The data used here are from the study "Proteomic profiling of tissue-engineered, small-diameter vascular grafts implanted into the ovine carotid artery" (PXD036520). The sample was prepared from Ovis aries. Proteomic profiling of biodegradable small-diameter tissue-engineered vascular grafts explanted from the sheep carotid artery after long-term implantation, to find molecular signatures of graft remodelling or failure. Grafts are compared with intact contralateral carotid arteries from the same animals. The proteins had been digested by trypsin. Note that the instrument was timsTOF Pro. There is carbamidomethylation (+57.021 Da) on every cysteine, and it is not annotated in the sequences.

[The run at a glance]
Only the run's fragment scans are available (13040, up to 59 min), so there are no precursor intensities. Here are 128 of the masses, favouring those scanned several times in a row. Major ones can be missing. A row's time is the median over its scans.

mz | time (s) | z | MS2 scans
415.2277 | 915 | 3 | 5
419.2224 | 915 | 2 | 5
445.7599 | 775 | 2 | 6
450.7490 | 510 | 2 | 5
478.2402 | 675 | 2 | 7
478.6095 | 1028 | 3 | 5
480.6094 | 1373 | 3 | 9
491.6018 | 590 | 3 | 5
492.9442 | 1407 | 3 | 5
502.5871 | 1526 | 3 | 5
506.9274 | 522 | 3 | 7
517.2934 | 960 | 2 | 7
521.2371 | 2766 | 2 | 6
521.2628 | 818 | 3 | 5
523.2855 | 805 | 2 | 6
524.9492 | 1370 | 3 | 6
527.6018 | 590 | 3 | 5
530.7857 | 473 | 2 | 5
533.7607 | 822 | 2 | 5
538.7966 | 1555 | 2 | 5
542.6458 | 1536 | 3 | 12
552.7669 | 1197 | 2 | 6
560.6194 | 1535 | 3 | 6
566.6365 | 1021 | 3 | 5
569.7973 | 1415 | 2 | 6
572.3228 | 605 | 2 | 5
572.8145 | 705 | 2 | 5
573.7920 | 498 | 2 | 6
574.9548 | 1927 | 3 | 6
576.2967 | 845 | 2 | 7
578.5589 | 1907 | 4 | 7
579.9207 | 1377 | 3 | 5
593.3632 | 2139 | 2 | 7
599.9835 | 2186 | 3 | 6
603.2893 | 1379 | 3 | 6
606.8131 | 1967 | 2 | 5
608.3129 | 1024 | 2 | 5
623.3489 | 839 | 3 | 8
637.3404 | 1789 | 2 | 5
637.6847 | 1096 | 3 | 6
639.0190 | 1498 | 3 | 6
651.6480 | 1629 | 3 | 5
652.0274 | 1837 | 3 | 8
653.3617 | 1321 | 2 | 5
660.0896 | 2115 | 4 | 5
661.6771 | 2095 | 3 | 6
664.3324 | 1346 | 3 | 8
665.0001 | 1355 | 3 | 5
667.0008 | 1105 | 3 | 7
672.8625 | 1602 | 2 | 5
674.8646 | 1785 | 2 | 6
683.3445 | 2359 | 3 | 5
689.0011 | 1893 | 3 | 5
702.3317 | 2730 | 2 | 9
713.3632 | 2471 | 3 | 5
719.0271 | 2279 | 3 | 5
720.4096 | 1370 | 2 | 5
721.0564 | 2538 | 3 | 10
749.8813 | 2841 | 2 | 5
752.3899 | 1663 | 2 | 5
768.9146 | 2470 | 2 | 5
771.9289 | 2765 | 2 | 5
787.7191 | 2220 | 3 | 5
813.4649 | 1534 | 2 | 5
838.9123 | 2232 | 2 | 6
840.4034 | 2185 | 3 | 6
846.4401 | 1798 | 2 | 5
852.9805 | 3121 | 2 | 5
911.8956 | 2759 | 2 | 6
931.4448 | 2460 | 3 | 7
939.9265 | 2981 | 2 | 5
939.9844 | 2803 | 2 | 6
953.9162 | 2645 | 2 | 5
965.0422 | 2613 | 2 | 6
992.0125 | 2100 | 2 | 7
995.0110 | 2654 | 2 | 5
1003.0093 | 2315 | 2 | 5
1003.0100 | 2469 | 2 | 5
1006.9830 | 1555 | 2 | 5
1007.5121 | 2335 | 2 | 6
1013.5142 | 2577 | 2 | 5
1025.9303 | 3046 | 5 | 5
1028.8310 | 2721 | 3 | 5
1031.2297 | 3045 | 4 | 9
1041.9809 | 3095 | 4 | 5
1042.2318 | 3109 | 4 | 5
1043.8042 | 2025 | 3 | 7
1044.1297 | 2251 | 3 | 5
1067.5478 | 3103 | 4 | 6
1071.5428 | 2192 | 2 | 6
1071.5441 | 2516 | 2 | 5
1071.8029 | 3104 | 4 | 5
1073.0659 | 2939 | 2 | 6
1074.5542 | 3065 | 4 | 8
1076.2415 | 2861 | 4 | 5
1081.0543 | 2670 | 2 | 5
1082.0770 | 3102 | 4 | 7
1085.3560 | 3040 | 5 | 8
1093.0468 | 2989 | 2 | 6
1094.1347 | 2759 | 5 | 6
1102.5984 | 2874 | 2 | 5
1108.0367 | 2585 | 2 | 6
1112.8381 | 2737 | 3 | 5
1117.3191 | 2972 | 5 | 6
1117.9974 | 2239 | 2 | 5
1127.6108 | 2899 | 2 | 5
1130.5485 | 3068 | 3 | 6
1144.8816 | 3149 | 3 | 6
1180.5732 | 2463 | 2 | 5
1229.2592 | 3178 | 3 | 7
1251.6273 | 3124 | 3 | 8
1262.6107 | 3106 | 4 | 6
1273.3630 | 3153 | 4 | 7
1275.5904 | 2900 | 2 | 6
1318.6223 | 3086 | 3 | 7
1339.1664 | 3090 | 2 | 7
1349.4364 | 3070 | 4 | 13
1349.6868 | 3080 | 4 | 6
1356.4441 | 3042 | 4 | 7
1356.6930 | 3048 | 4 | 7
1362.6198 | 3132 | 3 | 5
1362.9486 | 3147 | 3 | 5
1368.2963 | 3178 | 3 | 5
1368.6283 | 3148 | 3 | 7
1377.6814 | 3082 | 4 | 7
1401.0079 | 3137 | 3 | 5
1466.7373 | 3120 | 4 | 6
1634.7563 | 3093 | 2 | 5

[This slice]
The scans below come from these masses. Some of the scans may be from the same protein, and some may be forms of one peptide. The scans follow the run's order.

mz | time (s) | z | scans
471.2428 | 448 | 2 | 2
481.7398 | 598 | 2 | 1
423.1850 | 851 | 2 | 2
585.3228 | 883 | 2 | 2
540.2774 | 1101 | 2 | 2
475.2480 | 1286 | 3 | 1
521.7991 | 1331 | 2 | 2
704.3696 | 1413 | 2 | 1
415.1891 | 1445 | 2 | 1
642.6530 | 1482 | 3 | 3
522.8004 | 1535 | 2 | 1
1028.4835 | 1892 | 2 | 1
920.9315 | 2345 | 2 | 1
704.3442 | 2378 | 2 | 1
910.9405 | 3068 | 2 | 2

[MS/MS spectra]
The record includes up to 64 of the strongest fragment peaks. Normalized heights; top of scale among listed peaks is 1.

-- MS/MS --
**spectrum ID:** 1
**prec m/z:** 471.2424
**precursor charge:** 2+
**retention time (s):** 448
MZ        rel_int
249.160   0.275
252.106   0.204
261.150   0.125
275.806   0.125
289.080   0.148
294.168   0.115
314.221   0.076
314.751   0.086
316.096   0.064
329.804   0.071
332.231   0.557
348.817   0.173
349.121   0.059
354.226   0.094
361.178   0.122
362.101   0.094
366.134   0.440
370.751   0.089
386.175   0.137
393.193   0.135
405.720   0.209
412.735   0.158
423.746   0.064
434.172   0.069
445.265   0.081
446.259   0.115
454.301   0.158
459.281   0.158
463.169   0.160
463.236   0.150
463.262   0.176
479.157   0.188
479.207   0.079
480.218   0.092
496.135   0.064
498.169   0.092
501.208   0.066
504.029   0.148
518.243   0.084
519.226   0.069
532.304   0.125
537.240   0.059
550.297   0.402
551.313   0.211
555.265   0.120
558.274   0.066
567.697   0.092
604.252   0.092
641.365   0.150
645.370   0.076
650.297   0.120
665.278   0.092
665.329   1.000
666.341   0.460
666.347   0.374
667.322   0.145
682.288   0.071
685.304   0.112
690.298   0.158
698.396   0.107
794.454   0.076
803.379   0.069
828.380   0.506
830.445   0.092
Candidate sequences:
1) LYDSMKGK | 0.98
Ion assignments:
332.231 y3
463.262 y4
550.297 y5
665.329 y6
828.380 y7
479.207 b4
249.160 a2

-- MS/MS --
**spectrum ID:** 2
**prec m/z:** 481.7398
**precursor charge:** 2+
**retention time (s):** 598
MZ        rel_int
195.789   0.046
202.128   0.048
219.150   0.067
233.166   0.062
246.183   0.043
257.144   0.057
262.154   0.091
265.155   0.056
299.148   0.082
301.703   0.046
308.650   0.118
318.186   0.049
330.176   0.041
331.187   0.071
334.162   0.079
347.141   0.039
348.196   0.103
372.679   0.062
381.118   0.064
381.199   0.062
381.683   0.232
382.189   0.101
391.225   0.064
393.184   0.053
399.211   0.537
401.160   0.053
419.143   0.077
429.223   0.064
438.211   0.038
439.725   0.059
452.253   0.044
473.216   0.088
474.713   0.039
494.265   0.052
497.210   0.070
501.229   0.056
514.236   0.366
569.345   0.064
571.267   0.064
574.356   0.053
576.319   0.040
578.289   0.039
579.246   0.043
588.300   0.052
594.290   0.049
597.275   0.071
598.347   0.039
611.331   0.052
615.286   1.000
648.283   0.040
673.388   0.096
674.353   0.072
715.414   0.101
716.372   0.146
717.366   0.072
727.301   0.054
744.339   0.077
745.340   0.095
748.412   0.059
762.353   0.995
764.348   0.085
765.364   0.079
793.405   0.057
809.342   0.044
Candidate sequences:
1) SLFTDHSR | 0.99
Ion assignments:
262.154 y2
399.211 y3
514.236 y4
615.286 y5
762.353 y6
381.683 y6^2
348.196 b3
381.199 y3-H2O
382.189 y3-NH3
497.210 y4-NH3
597.275 y5-H2O
744.339 y6-H2O
745.340 y6-NH3
372.679 y6-H2O^2
429.223 y7-H2O^2
330.176 b3-H2O
473.216 parent-NH3^2

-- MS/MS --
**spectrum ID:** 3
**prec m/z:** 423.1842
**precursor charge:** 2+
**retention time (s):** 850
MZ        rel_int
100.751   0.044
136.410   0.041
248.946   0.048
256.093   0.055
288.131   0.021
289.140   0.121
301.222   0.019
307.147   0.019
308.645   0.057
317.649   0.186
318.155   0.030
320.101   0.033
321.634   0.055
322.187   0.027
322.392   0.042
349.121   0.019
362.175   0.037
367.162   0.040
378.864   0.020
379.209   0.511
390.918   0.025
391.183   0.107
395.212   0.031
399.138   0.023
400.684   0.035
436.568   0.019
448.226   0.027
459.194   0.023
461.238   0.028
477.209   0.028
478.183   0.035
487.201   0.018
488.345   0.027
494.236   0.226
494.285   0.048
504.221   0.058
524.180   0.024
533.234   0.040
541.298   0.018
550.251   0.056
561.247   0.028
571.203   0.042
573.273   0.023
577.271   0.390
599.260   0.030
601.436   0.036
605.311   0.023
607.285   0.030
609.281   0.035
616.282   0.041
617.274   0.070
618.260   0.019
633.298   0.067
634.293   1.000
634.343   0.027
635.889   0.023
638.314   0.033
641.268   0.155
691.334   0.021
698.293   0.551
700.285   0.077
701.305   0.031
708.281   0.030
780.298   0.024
Candidate sequences:
1) FGM[+15.9949]DGFR | 0.99
Ion assignments:
322.187 y2
379.209 y3
494.236 y4
641.268 y5
698.293 y6
524.180 b5
477.209 y4-NH3
577.271 y5-CH4SO
634.293 y6-CH4SO
391.183 parent-CH4SO^2

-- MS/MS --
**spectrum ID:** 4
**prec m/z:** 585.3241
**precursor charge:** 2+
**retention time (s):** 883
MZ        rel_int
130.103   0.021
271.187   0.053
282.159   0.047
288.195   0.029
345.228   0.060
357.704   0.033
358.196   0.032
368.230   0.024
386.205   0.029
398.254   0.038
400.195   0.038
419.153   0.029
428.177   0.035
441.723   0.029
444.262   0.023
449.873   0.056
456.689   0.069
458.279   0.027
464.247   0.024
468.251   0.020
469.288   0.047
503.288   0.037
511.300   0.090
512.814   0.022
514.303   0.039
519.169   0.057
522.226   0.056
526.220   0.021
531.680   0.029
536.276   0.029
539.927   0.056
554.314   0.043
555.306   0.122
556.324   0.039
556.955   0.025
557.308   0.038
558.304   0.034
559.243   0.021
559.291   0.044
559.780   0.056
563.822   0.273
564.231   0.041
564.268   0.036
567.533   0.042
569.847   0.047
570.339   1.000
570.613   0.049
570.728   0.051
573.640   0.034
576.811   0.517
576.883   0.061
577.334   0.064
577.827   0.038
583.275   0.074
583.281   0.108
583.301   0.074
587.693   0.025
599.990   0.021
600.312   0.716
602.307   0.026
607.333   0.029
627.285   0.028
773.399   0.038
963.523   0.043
Candidate sequences: unknown

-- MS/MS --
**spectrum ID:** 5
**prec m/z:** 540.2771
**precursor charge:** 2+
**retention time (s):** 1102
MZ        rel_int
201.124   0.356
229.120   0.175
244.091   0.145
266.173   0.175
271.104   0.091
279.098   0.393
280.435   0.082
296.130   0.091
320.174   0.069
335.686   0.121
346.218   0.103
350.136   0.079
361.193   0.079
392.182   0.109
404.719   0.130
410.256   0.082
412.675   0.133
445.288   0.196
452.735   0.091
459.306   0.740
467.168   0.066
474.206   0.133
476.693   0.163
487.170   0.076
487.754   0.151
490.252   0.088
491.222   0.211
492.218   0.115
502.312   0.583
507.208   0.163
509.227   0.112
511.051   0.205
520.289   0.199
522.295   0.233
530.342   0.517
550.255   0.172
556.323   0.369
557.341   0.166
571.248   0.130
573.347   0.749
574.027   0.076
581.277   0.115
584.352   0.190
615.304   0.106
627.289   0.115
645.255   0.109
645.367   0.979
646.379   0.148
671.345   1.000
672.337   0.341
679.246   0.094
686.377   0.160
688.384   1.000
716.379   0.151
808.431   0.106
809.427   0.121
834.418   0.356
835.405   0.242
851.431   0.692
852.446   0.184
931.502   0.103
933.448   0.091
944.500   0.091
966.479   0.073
Candidate sequences:
1) DLYDAGVK[+43.0058]R | 0.90
Ion assignments:
346.218 y2
445.288 y3
502.312 y4
573.347 y5
688.384 y6
851.431 y7
229.120 b2
392.182 b3
507.208 b4
556.323 y5-NH3
671.345 y6-NH3
335.686 y6-H2O^2
834.418 y7-NH3
201.124 a2
244.091 int(DAG)
279.098 int(YD)
350.136 int(YDA)

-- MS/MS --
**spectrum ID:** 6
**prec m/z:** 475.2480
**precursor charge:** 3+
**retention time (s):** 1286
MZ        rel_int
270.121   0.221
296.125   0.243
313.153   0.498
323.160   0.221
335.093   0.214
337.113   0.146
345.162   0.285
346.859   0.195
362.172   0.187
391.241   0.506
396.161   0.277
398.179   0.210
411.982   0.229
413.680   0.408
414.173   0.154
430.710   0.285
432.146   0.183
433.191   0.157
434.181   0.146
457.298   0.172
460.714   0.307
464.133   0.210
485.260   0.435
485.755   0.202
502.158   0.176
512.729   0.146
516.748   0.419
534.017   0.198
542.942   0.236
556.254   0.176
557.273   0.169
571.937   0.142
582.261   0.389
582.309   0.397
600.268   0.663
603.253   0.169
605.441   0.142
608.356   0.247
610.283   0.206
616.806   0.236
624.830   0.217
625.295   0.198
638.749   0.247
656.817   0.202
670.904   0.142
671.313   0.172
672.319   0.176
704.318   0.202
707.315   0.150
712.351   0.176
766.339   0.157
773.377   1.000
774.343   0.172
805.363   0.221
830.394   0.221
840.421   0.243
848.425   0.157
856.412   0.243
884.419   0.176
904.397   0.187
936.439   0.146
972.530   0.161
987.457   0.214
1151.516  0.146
Candidate sequences:
1) IM[+15.9949]VSRSEVDMLK | 0.60
2) other | 0.40
Ion assignments:
391.241 y3
582.309 y10^2

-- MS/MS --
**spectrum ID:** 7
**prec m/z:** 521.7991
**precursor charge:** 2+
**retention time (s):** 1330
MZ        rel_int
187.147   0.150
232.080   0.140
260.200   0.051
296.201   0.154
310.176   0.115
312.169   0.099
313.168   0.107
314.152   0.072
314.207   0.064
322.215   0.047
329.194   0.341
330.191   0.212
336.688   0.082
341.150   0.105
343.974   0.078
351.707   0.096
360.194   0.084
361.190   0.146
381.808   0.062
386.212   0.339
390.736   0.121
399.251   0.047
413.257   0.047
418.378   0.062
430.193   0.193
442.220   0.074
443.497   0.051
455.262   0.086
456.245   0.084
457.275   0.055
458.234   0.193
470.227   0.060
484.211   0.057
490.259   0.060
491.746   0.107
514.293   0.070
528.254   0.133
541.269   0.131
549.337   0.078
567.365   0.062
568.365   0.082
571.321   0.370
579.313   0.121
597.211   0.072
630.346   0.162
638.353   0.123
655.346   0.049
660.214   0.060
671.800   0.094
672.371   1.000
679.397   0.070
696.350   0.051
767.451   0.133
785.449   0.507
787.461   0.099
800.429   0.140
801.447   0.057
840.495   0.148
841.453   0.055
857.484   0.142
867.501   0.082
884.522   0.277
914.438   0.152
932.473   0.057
Candidate sequences:
1) GTVITIEGPR | 0.99
Ion assignments:
329.194 y3
458.234 y4
571.321 y5
672.371 y6
336.688 y6^2
785.449 y7
884.522 y8
312.169 y3-NH3
655.346 y6-NH3
867.501 y8-NH3
314.207 int(TVI)

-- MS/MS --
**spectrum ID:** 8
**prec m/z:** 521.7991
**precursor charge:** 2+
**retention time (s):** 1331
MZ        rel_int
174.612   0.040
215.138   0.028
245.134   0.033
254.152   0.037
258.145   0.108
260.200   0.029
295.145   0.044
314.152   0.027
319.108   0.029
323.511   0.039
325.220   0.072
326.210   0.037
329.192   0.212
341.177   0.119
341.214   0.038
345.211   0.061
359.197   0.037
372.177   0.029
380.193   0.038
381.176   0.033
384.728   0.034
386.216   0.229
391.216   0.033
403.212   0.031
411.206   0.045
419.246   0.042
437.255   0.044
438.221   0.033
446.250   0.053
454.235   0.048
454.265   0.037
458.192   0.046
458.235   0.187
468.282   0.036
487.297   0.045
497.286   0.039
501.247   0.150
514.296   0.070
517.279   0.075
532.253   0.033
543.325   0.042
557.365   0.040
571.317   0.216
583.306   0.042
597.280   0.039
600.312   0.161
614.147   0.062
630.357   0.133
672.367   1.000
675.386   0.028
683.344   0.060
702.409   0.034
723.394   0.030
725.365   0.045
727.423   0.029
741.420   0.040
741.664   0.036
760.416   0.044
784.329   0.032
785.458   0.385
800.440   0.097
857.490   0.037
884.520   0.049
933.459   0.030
The same precursor as scan 7 and at about the same time. Shared peaks include scan 7's y3, y4, y5, y6, y7 and y8.
Candidate sequences:
1) GTVITIEGPR | 0.99
Ion assignments:
329.192 y3
458.235 y4
571.317 y5
672.367 y6
785.458 y7
884.520 y8
258.145 b3
454.265 b5-H2O
215.138 int(IT)

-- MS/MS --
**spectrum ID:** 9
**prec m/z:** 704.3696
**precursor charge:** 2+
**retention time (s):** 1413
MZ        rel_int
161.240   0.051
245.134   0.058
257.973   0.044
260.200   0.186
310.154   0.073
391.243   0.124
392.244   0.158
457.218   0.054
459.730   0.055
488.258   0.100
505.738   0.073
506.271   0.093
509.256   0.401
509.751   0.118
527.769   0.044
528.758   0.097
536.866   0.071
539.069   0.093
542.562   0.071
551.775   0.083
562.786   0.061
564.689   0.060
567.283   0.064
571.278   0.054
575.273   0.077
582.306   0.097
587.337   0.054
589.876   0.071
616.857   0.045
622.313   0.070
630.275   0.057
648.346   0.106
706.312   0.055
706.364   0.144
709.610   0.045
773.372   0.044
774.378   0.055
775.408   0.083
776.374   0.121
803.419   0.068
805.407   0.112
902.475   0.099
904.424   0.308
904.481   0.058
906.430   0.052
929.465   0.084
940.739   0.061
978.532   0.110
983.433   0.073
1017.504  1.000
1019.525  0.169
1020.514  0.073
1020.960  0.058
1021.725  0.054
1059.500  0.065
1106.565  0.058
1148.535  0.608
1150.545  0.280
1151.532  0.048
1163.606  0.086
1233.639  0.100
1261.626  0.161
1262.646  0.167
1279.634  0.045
Candidate sequences:
1) IMVSRSEVDMLK | 0.99
Ion assignments:
260.200 y2
391.243 y3
506.271 y4
1163.606 y10
582.306 y10^2
245.134 b2
587.337 b5
803.419 b7
902.475 b8
1017.504 b9
509.256 b9^2
1148.535 b10
1261.626 b11
488.258 y4-H2O
622.313 b11-H2O^2
775.408 a7
1233.639 a11

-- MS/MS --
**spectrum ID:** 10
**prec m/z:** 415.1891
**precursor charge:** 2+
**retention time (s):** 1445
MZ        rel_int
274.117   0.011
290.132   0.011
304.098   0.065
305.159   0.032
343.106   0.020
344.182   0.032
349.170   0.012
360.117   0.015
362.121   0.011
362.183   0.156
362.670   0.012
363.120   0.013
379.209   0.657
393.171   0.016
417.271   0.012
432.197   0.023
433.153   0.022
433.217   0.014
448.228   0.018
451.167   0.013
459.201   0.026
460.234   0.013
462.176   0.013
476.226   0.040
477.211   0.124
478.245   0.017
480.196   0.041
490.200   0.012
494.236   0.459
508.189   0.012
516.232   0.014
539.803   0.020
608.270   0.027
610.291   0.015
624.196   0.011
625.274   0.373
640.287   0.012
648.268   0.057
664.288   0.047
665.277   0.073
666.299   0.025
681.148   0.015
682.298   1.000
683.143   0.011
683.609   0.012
Relative to scan 3, the neutral mass is about 15.99 Da lighter. The peaks in common include scan 3's y3 and y4. Moved by the same mass: that scan's b5 to 508.189, y5 to 625.274, y6 to 682.298.
Candidate sequences:
1) FGMDGFR | 0.99
Ion assignments:
379.209 y3
494.236 y4
625.274 y5
682.298 y6
451.167 b4
508.189 b5
305.159 y2-NH3
362.183 y3-NH3
476.226 y4-H2O
477.211 y4-NH3
664.288 y6-H2O
665.277 y6-NH3
433.153 b4-H2O
304.098 int(GMD)

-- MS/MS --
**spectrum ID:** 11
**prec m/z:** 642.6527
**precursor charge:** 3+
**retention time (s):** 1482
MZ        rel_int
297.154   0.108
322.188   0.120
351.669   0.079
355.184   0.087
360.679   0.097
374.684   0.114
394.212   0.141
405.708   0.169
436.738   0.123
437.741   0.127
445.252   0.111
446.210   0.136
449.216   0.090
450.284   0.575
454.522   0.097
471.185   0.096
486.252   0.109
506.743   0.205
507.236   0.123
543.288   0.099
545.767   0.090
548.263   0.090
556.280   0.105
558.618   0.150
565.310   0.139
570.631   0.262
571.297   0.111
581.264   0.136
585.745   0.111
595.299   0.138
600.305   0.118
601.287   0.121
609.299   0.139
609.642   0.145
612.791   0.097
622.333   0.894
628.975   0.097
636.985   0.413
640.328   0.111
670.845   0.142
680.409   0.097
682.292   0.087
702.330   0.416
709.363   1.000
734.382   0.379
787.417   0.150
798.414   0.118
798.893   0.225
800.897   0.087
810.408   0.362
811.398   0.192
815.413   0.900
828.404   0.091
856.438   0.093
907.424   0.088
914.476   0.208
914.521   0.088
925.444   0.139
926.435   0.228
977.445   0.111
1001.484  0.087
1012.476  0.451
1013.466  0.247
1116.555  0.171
Candidate sequences:
1) TDLEKDIVSDTSGDFRK | 0.99
Ion assignments:
450.284 y3
565.310 y4
622.333 y5
709.363 y6
355.184 y6^2
810.408 y7
405.708 y7^2
925.444 y8
1012.476 y9
506.743 y9^2
556.280 y10^2
734.382 y13^2
798.893 y14^2
570.631 y15^3
702.330 b6
351.669 b6^2
815.413 b7
914.476 b8
1116.555 b10
609.299 b11^2
907.424 y8-H2O
600.305 b11-H2O^2
787.417 a7
636.985 parent-NH3^3

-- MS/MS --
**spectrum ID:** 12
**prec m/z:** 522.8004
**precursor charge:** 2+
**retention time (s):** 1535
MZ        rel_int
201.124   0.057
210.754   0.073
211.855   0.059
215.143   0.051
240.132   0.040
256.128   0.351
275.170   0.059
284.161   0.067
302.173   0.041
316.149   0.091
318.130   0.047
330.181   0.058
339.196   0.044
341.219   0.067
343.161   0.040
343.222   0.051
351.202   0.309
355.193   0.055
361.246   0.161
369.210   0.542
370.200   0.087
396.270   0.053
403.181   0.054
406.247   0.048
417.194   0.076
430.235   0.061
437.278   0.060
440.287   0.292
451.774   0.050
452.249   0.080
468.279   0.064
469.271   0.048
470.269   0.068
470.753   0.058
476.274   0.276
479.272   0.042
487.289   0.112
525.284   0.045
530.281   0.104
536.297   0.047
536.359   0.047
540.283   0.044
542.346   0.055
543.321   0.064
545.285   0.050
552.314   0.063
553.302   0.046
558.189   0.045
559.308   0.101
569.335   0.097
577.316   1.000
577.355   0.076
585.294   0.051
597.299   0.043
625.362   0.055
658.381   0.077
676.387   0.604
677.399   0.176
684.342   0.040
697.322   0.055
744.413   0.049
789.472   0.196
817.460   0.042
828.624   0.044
Candidate sequences:
1) NLLQ[+0.9840]VDLTK | 0.55
2) other | 0.45
Ion assignments:
361.246 y3
476.274 y4
817.460 y7
341.219 b3
470.269 b4
569.335 b5
452.249 b4-H2O

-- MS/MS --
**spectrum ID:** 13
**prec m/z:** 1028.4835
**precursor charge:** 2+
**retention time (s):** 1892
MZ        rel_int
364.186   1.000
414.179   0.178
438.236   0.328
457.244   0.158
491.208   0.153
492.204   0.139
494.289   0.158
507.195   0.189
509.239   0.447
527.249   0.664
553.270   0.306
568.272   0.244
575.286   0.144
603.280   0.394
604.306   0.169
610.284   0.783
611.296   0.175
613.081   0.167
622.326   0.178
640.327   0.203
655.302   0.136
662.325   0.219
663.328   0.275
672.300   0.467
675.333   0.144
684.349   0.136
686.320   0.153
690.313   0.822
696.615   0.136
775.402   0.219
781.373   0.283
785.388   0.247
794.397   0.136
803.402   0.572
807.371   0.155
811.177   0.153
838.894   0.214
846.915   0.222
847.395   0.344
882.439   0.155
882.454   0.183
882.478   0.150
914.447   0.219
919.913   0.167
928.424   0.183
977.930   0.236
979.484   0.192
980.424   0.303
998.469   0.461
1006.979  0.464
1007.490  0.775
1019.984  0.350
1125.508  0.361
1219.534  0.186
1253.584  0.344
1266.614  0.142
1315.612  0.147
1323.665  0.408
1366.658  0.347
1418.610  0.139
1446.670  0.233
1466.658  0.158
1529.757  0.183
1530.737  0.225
Candidate sequences:
1) SLYYYIQQDTK[+43.0058]GDYQK | 0.90
Ion assignments:
438.236 y3
553.270 y4
610.284 y5
781.373 y6
882.439 y7
1125.508 y9
1253.584 y10
1366.658 y11
928.424 y14^2
364.186 b3
527.249 b4
690.313 b5
803.402 b6
1446.670 b11
980.424 y8-NH3
675.333 y11-NH3^2
919.913 y14-NH3^2
509.239 b4-H2O
672.300 b5-H2O
785.388 b6-H2O
914.447 b7-NH3
775.402 a6
1019.984 parent-NH3^2
568.272 int(YYIQ)
603.280 int(LYYY)

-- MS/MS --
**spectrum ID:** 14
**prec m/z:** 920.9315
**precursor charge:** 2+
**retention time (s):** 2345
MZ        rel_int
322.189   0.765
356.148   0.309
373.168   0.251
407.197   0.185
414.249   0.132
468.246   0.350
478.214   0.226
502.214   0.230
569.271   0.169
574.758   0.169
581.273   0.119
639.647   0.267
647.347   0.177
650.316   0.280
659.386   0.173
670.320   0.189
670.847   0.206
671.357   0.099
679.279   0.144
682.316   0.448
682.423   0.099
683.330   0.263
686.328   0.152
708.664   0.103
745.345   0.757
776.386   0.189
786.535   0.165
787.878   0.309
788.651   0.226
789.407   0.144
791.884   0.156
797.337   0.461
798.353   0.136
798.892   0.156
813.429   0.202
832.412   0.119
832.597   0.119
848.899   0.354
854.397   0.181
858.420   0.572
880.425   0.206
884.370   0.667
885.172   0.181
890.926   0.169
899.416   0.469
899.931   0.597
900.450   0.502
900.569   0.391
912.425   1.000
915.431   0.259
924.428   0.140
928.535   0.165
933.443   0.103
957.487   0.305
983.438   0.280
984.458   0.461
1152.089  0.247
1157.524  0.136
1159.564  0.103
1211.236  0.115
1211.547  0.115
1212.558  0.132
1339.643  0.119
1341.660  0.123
Candidate sequences:
1) [+43.0058]-TDLEKDIVSDTSGDFR | 0.85
2) other | 0.15
Ion assignments:
322.189 y2
581.273 y5
682.316 y6
797.337 y7
884.370 y8
983.438 y9
1211.547 y11
1339.643 y12
670.320 y12^2
848.899 y15^2
373.168 b3
502.214 b4
745.345 b6
858.420 b7
957.487 b8
1159.564 b10
912.425 parent-NH3^2
1212.558 y11 iso1

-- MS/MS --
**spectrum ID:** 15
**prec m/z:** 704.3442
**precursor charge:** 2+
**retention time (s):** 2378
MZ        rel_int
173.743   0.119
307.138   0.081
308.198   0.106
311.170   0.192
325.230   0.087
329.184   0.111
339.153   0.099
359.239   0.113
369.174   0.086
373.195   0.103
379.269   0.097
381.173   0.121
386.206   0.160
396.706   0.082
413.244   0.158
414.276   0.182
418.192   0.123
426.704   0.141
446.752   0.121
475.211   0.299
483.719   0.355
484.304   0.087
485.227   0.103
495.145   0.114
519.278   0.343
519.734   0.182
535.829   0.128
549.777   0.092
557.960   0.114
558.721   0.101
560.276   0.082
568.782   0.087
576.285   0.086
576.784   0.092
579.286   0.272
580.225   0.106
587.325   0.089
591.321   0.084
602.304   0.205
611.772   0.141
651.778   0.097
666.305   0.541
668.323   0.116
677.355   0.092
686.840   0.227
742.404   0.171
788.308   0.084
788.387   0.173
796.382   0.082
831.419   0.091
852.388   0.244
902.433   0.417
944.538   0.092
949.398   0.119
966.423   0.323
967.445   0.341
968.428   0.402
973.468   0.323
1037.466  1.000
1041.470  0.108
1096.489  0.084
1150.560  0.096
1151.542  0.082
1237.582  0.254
Candidate sequences:
1) GISLANWM[+15.9949]CLAR | 0.99
Ion assignments:
359.239 y3
519.278 y4
666.305 y5
852.388 y6
426.704 y6^2
966.423 y7
483.719 y7^2
1037.466 y8
1150.560 y9
1237.582 y10
788.387 y6-CH4SO
902.433 y7-CH4SO
949.398 y7-NH3
475.211 y7-NH3^2
973.468 y8-CH4SO
386.206 int(SLAN)

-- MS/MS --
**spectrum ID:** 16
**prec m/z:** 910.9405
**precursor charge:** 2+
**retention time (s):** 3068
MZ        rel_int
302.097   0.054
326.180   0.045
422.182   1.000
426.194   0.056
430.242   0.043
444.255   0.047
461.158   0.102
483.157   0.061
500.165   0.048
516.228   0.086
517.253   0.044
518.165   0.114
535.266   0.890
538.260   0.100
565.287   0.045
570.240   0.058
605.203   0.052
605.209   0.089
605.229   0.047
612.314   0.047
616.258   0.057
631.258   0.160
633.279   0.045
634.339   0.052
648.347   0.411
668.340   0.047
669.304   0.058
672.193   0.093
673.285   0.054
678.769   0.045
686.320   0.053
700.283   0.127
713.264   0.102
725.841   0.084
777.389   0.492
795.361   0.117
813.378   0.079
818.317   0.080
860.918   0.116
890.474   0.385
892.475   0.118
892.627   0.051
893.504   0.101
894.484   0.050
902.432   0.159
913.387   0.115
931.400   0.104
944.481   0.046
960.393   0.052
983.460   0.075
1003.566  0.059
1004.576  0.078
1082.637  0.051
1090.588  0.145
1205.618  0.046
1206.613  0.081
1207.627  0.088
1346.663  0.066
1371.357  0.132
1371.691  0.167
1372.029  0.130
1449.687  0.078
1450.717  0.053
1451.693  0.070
Candidate sequences:
1) [+43.0058]-GLGTDEDSLIEIICSR | 0.80
2) other | 0.20
Ion assignments:
422.182 y3
535.266 y4
648.347 y5
777.389 y6
890.474 y7
1003.566 y8
1090.588 y9
1205.618 y10
1449.687 y12
860.918 y15^2
616.258 b6
818.317 b8
931.400 b9
517.253 y4-H2O
713.264 b7-H2O
913.387 b9-H2O
902.432 parent-NH3^2

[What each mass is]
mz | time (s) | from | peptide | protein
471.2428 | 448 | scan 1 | LYDSMKGK | ANXA2
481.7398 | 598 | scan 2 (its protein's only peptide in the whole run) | SLFTDHSR | HNMT (rests on one peptide)
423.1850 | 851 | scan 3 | FGM[+15.9949]DGFR | Lysozyme C, kidney isozyme (P80190)
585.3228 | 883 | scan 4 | not assigned | -
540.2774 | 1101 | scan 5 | DLYDAGVK[+43.0058]R | ANXA2
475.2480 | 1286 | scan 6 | IM[+15.9949]VSRSEVDMLK (uncertain) | ANXA2, if the peptide is right
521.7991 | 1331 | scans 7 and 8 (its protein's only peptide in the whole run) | GTVITIEGPR | MTAP (rests on one peptide)
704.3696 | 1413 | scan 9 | IMVSRSEVDMLK | ANXA2
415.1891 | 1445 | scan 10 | FGMDGFR | Lysozyme C, kidney isozyme (P80190)
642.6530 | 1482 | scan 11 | TDLEKDIVSDTSGDFRK | ANXA2
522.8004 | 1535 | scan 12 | NLLQ[+0.9840]VDLTK (uncertain) | PRKACA, if the peptide is right
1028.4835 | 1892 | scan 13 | SLYYYIQQDTK[+43.0058]GDYQK | ANXA2
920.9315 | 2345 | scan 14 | [+43.0058]-TDLEKDIVSDTSGDFR | ANXA2
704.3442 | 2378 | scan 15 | GISLANWM[+15.9949]CLAR | Lysozyme C, kidney isozyme (P80190)
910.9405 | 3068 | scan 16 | [+43.0058]-GLGTDEDSLIEIICSR (uncertain) | ANXA2, if the peptide is right

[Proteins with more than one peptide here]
- Scans 1, 5, 9, 11, 13 and 14: 6 peptides of Annexin A2 (ANXA2, A2SW69). These scans cover residues 153-169, 197-205, 274-281, 291-302 and 314-329 of its 339 residues. Scans 6 and 16 may belong here too.
- Scans 3, 10 and 15: 2 peptides of Lysozyme C, kidney isozyme (P80190). These scans cover residues 15-33 of its 130 residues.